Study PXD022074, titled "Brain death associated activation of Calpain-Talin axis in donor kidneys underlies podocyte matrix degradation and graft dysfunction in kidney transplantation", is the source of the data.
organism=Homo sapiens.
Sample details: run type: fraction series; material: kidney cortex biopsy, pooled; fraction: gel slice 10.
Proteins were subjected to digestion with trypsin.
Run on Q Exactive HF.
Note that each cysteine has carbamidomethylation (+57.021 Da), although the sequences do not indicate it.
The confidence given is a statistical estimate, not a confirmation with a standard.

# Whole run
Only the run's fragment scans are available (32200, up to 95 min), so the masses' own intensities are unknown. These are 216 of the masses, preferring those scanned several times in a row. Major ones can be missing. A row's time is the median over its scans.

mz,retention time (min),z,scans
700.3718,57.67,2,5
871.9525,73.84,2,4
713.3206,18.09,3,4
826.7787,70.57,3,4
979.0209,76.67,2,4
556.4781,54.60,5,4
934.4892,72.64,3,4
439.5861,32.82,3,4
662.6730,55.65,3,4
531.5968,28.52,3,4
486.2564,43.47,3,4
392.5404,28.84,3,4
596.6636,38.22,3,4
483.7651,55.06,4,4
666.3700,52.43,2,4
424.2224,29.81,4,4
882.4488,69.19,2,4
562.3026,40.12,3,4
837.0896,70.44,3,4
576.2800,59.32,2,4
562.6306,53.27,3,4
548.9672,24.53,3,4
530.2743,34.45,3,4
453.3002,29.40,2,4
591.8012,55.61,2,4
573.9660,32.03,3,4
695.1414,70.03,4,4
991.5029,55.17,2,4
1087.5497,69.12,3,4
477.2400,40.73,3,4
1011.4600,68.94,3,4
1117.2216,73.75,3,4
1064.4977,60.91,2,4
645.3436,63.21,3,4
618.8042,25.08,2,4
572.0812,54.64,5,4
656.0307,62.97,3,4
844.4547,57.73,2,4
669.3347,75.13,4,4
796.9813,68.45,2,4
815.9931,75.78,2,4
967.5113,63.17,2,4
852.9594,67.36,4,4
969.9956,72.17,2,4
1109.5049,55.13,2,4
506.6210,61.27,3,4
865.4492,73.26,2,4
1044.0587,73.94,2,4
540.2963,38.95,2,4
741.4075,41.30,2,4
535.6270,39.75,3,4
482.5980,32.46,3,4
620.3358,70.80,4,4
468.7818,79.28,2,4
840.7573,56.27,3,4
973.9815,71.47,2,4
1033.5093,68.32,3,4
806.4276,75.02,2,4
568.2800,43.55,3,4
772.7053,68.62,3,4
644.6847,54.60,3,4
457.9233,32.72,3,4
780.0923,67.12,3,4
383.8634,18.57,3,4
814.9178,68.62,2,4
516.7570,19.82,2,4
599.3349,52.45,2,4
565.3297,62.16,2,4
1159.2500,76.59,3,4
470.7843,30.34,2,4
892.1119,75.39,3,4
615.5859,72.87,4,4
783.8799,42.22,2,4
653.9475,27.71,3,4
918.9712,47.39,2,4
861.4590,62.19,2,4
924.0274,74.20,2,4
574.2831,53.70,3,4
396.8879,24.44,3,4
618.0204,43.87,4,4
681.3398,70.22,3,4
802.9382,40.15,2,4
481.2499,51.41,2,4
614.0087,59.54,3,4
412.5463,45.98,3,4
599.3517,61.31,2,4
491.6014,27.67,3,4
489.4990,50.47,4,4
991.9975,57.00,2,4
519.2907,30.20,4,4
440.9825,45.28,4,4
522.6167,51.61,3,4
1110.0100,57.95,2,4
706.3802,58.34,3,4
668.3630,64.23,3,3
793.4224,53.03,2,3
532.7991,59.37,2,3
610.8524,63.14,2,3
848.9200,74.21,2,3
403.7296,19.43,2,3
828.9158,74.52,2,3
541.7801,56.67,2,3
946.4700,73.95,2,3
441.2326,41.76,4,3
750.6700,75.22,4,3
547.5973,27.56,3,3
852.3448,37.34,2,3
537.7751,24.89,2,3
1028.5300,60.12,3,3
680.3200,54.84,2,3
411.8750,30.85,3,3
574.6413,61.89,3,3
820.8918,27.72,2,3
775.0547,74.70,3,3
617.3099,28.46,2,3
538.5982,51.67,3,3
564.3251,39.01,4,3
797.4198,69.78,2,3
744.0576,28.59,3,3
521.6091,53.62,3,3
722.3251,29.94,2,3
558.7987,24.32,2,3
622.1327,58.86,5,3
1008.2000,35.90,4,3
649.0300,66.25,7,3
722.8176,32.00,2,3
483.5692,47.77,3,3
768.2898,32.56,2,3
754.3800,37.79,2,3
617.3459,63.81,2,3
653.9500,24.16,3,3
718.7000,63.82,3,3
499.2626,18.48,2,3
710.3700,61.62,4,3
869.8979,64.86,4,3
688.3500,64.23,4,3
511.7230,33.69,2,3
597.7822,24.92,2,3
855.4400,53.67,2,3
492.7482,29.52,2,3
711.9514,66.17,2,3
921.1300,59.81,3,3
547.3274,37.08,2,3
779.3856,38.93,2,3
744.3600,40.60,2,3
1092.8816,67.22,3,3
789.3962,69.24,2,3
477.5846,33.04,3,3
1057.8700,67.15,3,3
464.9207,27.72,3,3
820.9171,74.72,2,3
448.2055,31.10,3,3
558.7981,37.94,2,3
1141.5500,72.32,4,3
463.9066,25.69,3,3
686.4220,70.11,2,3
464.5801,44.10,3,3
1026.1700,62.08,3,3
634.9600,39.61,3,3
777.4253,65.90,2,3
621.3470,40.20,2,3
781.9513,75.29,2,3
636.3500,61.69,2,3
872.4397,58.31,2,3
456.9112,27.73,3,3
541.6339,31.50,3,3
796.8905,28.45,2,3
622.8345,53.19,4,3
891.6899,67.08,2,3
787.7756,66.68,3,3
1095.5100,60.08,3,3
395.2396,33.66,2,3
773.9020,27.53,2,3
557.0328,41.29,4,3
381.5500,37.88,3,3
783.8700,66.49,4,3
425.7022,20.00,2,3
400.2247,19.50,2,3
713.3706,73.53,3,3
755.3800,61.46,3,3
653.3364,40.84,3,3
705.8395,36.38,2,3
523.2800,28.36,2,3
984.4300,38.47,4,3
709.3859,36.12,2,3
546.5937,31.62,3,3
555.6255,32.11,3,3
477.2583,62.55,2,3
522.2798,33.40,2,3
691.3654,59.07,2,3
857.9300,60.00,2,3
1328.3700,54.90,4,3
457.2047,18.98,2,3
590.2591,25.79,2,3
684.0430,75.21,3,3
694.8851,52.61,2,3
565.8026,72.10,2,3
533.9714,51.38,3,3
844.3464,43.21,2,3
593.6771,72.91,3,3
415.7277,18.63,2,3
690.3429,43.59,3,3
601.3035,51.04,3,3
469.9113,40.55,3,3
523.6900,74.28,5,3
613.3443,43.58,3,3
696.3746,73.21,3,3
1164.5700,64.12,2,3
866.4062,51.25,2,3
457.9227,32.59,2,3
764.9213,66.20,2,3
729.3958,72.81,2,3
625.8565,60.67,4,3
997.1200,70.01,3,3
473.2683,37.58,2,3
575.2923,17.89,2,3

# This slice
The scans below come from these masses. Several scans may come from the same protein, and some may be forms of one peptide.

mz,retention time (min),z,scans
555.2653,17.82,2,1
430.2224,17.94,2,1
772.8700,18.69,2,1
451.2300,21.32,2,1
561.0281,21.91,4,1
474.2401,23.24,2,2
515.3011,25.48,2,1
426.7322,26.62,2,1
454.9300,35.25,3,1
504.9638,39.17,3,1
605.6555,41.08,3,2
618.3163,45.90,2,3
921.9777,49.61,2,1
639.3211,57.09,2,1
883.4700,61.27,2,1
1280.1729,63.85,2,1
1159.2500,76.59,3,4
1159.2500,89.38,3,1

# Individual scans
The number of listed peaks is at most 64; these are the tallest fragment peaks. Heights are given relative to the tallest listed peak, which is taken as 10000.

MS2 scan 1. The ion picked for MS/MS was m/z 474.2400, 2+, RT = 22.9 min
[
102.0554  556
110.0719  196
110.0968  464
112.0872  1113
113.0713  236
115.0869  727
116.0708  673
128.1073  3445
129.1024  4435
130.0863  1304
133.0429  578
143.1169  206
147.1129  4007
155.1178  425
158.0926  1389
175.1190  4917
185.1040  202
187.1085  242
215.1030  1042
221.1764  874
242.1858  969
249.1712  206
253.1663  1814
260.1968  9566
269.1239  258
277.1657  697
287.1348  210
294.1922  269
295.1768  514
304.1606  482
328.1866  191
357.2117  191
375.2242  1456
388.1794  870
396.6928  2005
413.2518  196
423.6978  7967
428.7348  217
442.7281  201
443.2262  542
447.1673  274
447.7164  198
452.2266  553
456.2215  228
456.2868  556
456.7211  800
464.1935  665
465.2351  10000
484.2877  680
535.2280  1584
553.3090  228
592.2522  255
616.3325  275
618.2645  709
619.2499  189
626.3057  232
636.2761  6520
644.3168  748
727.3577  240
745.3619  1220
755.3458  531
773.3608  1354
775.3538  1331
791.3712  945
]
Suggested sequence: (ac)-LRTACER (confidence 0.85)
Protein: Heat shock cognate 71 kDa protein (HSPA8, P11142) (or a close relative)
Peak annotations: precursor-H2O(2+) 465.2351, y5 636.2761, y1 175.1190, a1 128.1073, y6(2+) 396.6928, y4 535.2280, y1-NH3 158.0926, b6 773.3608, y6-NH3 775.3538, a6 745.3619, imm(R-NH3) 112.0872, y6-NH3(2+) 388.1794, b5 644.3168, y5-H2O 618.2645, b4 484.2877, y3 464.1935, imm(C(cam)) 133.0429, imm(E) 102.0554, b6-H2O 755.3458, b2-NH3 295.1768, y2 304.1606, y3-NH3 447.1673, b2-H2O 294.1922, b5-H2O 626.3057, y2-NH3 287.1348, b3 413.2518, y5-NH3 619.2499

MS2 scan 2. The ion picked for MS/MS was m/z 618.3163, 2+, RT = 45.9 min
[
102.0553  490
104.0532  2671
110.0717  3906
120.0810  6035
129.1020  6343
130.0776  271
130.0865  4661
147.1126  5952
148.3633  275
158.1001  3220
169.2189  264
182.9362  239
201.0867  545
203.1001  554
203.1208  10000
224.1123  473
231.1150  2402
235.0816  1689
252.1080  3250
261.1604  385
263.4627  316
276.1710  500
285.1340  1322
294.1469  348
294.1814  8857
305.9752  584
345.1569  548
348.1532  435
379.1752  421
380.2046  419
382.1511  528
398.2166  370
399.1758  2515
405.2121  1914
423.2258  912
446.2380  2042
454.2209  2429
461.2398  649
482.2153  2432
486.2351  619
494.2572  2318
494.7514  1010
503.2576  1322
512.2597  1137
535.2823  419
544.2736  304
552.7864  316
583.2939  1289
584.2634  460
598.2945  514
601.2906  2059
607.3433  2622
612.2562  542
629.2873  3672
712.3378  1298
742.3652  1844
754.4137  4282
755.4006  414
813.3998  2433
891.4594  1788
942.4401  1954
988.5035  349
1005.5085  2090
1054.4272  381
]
Suggested sequence: MVNHFIAEFK (confidence 0.99)
Protein: Heat shock cognate 71 kDa protein (HSPA8, P11142)
Peak annotations: a2 203.1208, y2 294.1814, y1-H2O 129.1020, imm(F) 120.0810, y1 147.1126, y1-NH3 130.0865, y6 754.4137, imm(H) 110.0717, b5 629.2873, int(NH) 252.1080, imm(M) 104.0532, y5 607.3433, int(NHF) 399.1758, b7 813.3998, b4 482.2153, a4 454.2209, b2 231.1150, y4 494.2572, y8 1005.5085, a5 601.2906, y7(2+) 446.2380, b8 942.4401, y3-H2O 405.2121, b6 742.3652, y7 891.4594, int(HF) 285.1340, y8(2+) 503.2576, int(NHFI) 512.2597, y8-NH3(2+) 494.7514, y3 423.2258, int(FIAE) 461.2398, b3 345.1569, int(AE) 201.0867, b5-NH3 612.2562, y2-H2O 276.1710, imm(E) 102.0553, int(NH-CO) 224.1123, int(AEF) 348.1532, int(FI) 261.1604, int(HFI) 398.2166, y8-NH3 988.5035, y9(2+) 552.7864, y9-NH3(2+) 544.2736

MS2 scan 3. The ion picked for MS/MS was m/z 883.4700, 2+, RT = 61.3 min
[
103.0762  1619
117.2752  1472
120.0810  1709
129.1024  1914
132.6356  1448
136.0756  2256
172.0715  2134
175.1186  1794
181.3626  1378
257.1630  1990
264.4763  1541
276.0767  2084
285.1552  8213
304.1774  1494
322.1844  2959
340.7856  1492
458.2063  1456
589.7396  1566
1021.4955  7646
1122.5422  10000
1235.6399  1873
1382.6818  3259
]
Suggested sequence: GNLVFLTGSAQNIEFR (confidence 0.99)
Protein: Cubilin (CUBN, O60494)
Peak annotations: y10 1122.5422, b3 285.1552, y9 1021.4955, y12 1382.6818, y2 322.1844, b2 172.0715, a3 257.1630, y11 1235.6399, y1 175.1186, imm(F) 120.0810, y2-H2O 304.1774

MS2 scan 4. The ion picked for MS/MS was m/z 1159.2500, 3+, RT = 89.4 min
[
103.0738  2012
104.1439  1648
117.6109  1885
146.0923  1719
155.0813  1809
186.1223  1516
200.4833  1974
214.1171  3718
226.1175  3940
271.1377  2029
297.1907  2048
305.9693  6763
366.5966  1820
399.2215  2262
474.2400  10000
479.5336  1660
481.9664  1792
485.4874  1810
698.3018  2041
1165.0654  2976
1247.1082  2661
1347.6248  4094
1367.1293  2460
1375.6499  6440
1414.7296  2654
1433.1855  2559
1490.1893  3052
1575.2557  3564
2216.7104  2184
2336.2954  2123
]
Suggested sequence: AAAIGIDLGTTYSCVGVFQHGKVEIIAN(deam)DQGNR (confidence 0.40)
Protein: Heat shock 70 kDa protein 1A (HSPA1A, P0DMV8), if the peptide is right
Peak annotations: y4 474.2400, y24(2+) 1347.6248, b3 214.1171, y29(2+) 1575.2557, y27(2+) 1490.1893, y21(2+) 1165.0654, y13 1414.7296, y25-H2O(2+) 1367.1293, int(IGID) 399.2215, a3 186.1223

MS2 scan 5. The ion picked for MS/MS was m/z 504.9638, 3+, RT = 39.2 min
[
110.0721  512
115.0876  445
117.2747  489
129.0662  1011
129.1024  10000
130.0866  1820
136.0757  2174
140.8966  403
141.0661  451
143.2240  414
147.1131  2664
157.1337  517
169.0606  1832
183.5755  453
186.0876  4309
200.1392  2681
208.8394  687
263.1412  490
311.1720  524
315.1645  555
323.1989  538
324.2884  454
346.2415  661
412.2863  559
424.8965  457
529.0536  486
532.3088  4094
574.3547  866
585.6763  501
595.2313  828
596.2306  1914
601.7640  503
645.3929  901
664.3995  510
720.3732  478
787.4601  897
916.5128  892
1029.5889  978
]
Suggested sequence: GQVAKLEAALGEAKK (confidence 0.99)
Protein: Prelamin-A/C (LMNA, P02545)
Peak annotations: y1-H2O 129.1024, b2 186.0876, y5 532.3088, int(AK) 200.1392, y1 147.1131, b2-NH3 169.0606, y1-NH3 130.0866, y10 1029.5889, y6 645.3929, y8 787.4601, y9 916.5128, y3 346.2415, y6(2+) 323.1989, y13(2+) 664.3995

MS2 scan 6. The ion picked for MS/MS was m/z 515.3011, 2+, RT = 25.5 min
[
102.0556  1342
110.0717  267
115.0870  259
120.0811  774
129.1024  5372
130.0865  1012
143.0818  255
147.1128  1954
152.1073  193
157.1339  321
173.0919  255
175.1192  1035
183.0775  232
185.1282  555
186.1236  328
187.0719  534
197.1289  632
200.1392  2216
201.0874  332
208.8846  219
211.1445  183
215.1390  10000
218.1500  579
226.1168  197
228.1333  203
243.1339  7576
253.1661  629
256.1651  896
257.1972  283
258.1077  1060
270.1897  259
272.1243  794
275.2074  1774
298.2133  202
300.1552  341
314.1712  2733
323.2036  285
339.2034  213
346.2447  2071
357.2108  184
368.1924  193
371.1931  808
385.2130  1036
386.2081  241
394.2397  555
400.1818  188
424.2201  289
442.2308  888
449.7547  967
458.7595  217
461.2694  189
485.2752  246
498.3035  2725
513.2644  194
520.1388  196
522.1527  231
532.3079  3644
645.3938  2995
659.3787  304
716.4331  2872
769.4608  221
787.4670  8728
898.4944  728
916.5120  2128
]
Against scan 5, the neutral mass is about 483.28 Da lighter. The peaks in common include that scan's y1, y3, y5, y6, y6(2+), y8 and y9.
Suggested sequence: LEAALGEAKK (confidence 0.99)
Protein: Prelamin-A/C (LMNA, P02545)
Peak annotations: a2 215.1390, y8 787.4670, b2 243.1339, y1-H2O 129.1024, y5 532.3079, y6 645.3938, y7 716.4331, b3 314.1712, int(AK) 200.1392, y9 916.5120, y3 346.2447, y1 147.1128, y2 275.2074, imm(E) 102.0556, int(GEA) 258.1077, b4 385.2130, y1-NH3 130.0865, y9-H2O(2+) 449.7547, int(AAL) 256.1651, int(ALGE) 371.1931, int(EAA) 272.1243, y9-H2O 898.4944, int(AL) 185.1282, y8(2+) 394.2397, int(GE) 187.0719, int(LGE) 300.1552, int(EA) 201.0874, int(AL-CO) 157.1339, y6(2+) 323.2036, y2-H2O 257.1972, int(AA-CO) 115.0870, int(AA) 143.0818, int(EA-CO) 173.0919, int(EA-H2O) 183.0775, y8-H2O 769.4608, y9(2+) 458.7595, a4 357.2108

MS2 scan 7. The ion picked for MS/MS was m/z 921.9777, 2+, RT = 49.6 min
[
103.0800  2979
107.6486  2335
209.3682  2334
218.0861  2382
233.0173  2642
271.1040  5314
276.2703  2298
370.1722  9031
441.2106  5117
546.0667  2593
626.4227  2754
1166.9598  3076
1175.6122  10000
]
Suggested sequence: (fo)-NQVALNPQNTVFDAKR (confidence 0.40)
Protein: Heat shock 70 kDa protein 1A (HSPA1A, P0DMV8), if the peptide is right
Peak annotations: y10 1175.6122, b3 370.1722, b2 271.1040, b4 441.2106

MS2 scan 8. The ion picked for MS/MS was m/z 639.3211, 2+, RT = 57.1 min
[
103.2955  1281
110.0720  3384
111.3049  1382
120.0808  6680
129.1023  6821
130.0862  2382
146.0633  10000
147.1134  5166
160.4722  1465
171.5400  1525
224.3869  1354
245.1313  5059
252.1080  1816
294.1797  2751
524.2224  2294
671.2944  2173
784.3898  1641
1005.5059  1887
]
Relative to scan 2, this peptide measures about 42.01 Da heavier. Recurring here: that scan's y1, y2 and y8. Moved by the same mass: scan 2's b4 to 524.2224, b5 to 671.2944, b6 to 784.3898.
Suggested sequence: (ac)-MVNHFIAEFK (confidence 0.85)
Protein: Heat shock cognate 71 kDa protein (HSPA8, P11142)
Peak annotations: a1 146.0633, y1-H2O 129.1023, imm(F) 120.0808, y1 147.1134, a2 245.1313, imm(H) 110.0720, y2 294.1797, y1-NH3 130.0862, b4 524.2224, b5 671.2944, y8 1005.5059, int(NH) 252.1080, b6 784.3898

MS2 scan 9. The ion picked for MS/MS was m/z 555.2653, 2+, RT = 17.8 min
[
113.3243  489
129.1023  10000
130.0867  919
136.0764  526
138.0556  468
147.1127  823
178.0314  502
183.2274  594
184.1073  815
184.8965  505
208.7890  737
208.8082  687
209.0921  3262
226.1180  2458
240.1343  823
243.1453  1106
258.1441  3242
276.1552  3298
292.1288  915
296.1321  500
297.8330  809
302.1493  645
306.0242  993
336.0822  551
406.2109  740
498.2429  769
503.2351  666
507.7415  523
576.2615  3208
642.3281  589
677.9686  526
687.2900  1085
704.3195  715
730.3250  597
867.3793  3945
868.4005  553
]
Suggested sequence: NKYQGQDEK (confidence 0.99)
Protein: Torsin-1A-interacting protein 1 (TOR1AIP1, Q5JTV8)
Peak annotations: y1-H2O 129.1023, y7 867.3793, y2 276.1552, y2-H2O 258.1441, y5 576.2615, b2-NH3 226.1180, b2 243.1453, y6-NH3 687.2900, y1-NH3 130.0867, int(YQ) 292.1288, y1 147.1127, y8(2+) 498.2429, b3 406.2109, y6 704.3195, imm(Y) 136.0764

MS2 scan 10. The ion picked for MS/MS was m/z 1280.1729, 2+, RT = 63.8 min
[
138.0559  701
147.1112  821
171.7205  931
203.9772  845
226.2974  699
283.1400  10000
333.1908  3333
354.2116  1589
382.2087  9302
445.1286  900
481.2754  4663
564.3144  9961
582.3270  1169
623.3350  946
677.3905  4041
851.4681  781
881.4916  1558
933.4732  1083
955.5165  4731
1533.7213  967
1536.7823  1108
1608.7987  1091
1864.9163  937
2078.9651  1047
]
Suggested sequence: (+26)-AGQVVTIWAAGAGATHSPPTDLVWK (confidence 0.40)
Protein: Prelamin-A/C (LMNA, P02545), if the peptide is right
Peak annotations: b3 283.1400, b6-H2O 564.3144, b4 382.2087, y8 955.5165, b5 481.2754, b7-H2O 677.3905, y2 333.1908, a4 354.2116, b8 881.4916, b6 582.3270, y15 1536.7823, int(PPTDLV) 623.3350, y18 1864.9163, y1 147.1112

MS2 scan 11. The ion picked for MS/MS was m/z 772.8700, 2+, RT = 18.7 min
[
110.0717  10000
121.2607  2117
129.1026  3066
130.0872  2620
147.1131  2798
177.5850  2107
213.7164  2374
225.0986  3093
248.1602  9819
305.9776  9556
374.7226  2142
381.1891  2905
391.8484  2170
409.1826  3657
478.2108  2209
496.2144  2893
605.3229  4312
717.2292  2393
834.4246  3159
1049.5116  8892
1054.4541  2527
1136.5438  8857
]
Suggested sequence: (+26)-ASSHSSQTQGGGSVTK (confidence 0.35)
Protein: Prelamin-A/C (LMNA, P02545), if the peptide is right
Peak annotations: imm(H) 110.0717, y2 248.1602, y11 1049.5116, y12 1136.5438, y7 605.3229, b4 409.1826, y9 834.4246, int(SH) 225.0986, y1-H2O 129.1026, a4 381.1891, b5 496.2144, y1 147.1131, y1-NH3 130.0872, b11 1054.4541, b5-H2O 478.2108

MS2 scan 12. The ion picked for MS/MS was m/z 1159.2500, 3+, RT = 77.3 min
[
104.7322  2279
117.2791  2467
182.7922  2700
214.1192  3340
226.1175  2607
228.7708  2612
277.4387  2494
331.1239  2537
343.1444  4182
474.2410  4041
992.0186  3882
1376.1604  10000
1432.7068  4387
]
Suggested sequence: AAAIGIDLGTTYSCVGVFQHGKVEIIAN(deam)DQGNR (confidence 0.35); else AAAIGIDLGTTYSCVGVFQ(deam)HGKVEIIANDQGNR (confidence 0.10)
Protein: Heat shock 70 kDa protein 1A (HSPA1A, P0DMV8), if the peptide is right
Peak annotations, taking the likeliest candidate: y25(2+) 1376.1604, y26(2+) 1432.7068, y4 474.2410, y18(2+) 992.0186, b3 214.1192

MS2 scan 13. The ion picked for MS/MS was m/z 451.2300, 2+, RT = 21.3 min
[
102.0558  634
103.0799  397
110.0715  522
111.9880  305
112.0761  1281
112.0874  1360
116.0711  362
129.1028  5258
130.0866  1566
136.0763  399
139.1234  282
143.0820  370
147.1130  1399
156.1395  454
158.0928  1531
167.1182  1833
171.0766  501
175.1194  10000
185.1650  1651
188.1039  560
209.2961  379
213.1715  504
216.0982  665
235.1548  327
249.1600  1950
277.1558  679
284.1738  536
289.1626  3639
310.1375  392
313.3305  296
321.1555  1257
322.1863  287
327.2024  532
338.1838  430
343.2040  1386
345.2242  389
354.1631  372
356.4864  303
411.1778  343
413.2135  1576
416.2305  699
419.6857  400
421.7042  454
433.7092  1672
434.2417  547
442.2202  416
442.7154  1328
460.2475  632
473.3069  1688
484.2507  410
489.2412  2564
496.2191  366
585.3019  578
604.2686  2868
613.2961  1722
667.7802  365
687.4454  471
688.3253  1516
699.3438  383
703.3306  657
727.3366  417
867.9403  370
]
Suggested sequence: (ac)-RVDAENR (confidence 0.85)
Protein: Prelamin-A/C (LMNA, P02545)
Peak annotations: y1 175.1194, y2 289.1626, y5 604.2686, y4 489.2412, b5 613.2961, b3 413.2135, y1-NH3 158.0928, imm(R-NH3) 112.0874, precursor-NH3(2+) 442.7154, y6 703.3306, imm(E) 102.0558, a5 585.3019, b6 727.3366, precursor-H2O(2+) 442.2202, b4 484.2507, a6 699.3438

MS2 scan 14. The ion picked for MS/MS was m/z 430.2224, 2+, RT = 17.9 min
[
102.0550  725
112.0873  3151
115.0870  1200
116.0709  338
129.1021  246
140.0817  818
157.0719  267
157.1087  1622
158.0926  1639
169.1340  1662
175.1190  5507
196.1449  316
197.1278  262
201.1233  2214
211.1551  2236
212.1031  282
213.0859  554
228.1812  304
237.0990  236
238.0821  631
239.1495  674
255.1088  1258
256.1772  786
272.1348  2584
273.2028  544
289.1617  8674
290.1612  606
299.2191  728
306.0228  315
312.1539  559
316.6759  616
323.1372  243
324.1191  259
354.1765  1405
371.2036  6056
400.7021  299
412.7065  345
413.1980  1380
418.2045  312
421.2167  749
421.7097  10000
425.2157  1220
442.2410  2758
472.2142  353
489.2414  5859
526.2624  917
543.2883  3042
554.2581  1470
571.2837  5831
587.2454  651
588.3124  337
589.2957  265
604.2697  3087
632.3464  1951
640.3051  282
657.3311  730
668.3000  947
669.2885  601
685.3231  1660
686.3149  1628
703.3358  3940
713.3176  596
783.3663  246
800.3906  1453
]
Compared with scan 13, the neutral mass is about 42.02 Da lighter. Shared peaks include scan 13's y1, y2, y4, y5 and y6. Shifted by that mass: scan 13's b3 to 371.2036, b4 to 442.2410, b5 to 571.2837, b6 to 685.3231.
Suggested sequence: RVDAENR (confidence 0.99)
Protein: Prelamin-A/C (LMNA, P02545)
Peak annotations: precursor-NH3(2+) 421.7097, y2 289.1617, b3 371.2036, y4 489.2414, b5 571.2837, y1 175.1190, y6 703.3358, imm(R-NH3) 112.0873, y5 604.2697, a5 543.2883, b4 442.2410, y2-NH3 272.1348, b6 685.3231, y1-NH3 158.0926, y6-NH3 686.3149, y1-H2O 157.1087, b5-NH3 554.2581, b3-NH3 354.1765, b4-NH3 425.2157, b6-NH3 668.3000, b2 256.1772, precursor-H2O(2+) 421.2167, a6 657.3311, imm(E) 102.0550, b2-NH3 239.1495, y5-NH3 587.2454, y4-NH3 472.2142, y3 418.2045, a2 228.1812

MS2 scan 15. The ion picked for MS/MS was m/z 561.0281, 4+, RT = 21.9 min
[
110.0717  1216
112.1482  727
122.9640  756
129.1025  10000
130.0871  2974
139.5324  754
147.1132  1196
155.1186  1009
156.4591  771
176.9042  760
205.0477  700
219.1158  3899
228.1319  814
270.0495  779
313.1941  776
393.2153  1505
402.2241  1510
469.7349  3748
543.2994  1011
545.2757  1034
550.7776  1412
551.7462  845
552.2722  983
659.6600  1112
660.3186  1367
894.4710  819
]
Suggested sequence: AFIDFYSFQNHKTTHAGEK (confidence 0.20); else KKSEPDDELLFDFLN(deam)SSQK (confidence 0.20); else KKSEPDDELLFDFLNSSQ(deam)K (confidence 0.15); else KKSEPDDELLFDFLNSSQK with an M+1 precursor (confidence 0.05)
Peak annotations, taking the likeliest candidate: y1-H2O 129.1025, b2 219.1158, y1-NH3 130.0871, imm(H) 110.0717, y1 147.1132

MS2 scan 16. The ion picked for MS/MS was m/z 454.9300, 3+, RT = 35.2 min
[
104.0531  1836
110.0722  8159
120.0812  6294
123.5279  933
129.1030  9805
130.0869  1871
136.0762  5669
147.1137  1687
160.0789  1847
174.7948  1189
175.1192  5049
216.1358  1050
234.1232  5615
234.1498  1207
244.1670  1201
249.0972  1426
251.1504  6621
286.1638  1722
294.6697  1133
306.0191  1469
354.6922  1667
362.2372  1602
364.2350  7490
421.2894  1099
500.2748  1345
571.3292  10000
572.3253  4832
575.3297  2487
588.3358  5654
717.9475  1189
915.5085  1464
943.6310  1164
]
Suggested sequence: IHIPGGLSPESKK (confidence 0.99)
Protein: Selenocysteine-specific elongation factor (EEFSEC, P57772)
Peak annotations: y1-H2O 129.1030, imm(H) 110.0722, b3 364.2350, b2 251.1504, y5 588.3358, b6 575.3297, y1-NH3 130.0869, y1 147.1137, y3 362.2372, y10(2+) 500.2748, y5(2+) 294.6697

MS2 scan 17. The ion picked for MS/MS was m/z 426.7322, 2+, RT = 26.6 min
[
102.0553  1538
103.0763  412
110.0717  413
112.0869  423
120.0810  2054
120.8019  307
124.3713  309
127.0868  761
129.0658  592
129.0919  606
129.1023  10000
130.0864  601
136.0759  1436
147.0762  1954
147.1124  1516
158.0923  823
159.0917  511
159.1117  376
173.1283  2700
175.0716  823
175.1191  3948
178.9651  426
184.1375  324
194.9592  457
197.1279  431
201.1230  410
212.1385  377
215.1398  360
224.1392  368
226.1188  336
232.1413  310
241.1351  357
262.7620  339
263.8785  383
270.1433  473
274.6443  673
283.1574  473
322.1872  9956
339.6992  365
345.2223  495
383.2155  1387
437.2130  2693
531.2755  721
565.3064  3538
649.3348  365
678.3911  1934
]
Suggested sequence: SSLKDFR (confidence 0.99)
Protein: Amino acid transporter heavy chain SLC3A1 (SLC3A1, Q07837)
Peak annotations: y2 322.1872, y1 175.1191, y4 565.3064, int(SL-CO) 173.1283, y3 437.2130, imm(F) 120.0810, a2 147.0762, y5 678.3911, y6(2+) 383.2155, b2 175.0716, y1-NH3 158.0923, b5 531.2755, y4-NH3(2+) 274.6443, b3-H2O 270.1433, y4(2+) 283.1574, imm(R-NH3) 112.0869, int(SL) 201.1230, y5(2+) 339.6992

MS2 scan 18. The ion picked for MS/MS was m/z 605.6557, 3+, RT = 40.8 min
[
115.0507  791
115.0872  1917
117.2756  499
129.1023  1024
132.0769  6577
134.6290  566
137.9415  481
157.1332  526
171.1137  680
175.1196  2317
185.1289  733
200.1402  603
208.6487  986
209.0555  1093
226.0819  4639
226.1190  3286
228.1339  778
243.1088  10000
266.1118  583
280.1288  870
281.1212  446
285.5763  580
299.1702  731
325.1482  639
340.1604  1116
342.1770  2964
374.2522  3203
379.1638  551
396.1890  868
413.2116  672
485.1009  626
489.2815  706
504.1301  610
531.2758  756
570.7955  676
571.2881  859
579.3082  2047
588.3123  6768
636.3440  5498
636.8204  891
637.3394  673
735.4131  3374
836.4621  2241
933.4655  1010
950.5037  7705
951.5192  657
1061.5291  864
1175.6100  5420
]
Suggested sequence: NQVALNPQNTVFDAKR (confidence 0.99)
Protein: Heat shock 70 kDa protein 1A (HSPA1A, P0DMV8)
Peak annotations: b2 243.1088, y8 950.5037, y10(2+) 588.3123, y5 636.3440, y10 1175.6100, b2-NH3 226.0819, y6 735.4131, int(PQ) 226.1190, y3 374.2522, b3 342.1770, y1 175.1196, y7 836.4621, y10-H2O(2+) 579.3082, int(NPQ) 340.1604, y8-NH3 933.4655, y11-NH3(2+) 636.8204, b4-NH3 396.1890, y9-NH3 1061.5291, int(QV) 228.1339, y9-NH3(2+) 531.2758, int(AL) 185.1289, int(QVA) 299.1702, y4 489.2815, int(VA) 171.1137, b4 413.2116, b3-NH3 325.1482, int(AK) 200.1402, int(AL-CO) 157.1332

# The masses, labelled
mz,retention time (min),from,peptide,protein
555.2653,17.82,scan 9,NKYQGQDEK,TOR1AIP1
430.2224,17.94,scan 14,RVDAENR,LMNA
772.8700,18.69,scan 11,(+26)-ASSHSSQTQGGGSVTK (only a guess),"LMNA, if the peptide is right"
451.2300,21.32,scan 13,(ac)-RVDAENR,LMNA
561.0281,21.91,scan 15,AFIDFYSFQNHKTTHAGEK (only a guess),-
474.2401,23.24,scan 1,(ac)-LRTACER,HSPA8 (or a close relative)
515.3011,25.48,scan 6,LEAALGEAKK,LMNA
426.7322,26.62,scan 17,SSLKDFR,SLC3A1
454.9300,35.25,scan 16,IHIPGGLSPESKK,EEFSEC
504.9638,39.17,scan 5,GQVAKLEAALGEAKK,LMNA
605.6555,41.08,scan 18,NQVALNPQNTVFDAKR,HSPA1A
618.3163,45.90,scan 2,MVNHFIAEFK,HSPA8
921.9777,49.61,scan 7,(fo)-NQVALNPQNTVFDAKR (only a guess),"HSPA1A, if the peptide is right"
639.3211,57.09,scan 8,(ac)-MVNHFIAEFK,HSPA8
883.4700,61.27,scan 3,GNLVFLTGSAQNIEFR,CUBN
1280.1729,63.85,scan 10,(+26)-AGQVVTIWAAGAGATHSPPTDLVWK (only a guess),"LMNA, if the peptide is right"
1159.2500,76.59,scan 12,AAAIGIDLGTTYSCVGVFQHGKVEIIAN(deam)DQGNR (only a guess),"HSPA1A, if the peptide is right"
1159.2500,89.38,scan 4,AAAIGIDLGTTYSCVGVFQHGKVEIIAN(deam)DQGNR (only a guess),"HSPA1A, if the peptide is right"

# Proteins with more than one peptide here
- Scans 1, 2 and 8: 2 peptides of Heat shock cognate 71 kDa protein (HSPA8, P11142). These scans cover residues 237-246 and 263-269 of its 646 residues. 1 of the peptides could also come from a close relative.
- Scans 5, 6, 13 and 14: 3 peptides of Prelamin-A/C (LMNA, P02545). These scans cover residues 167-181 and 190-196 of its 664 residues. Scans 10 and 11 may belong here too.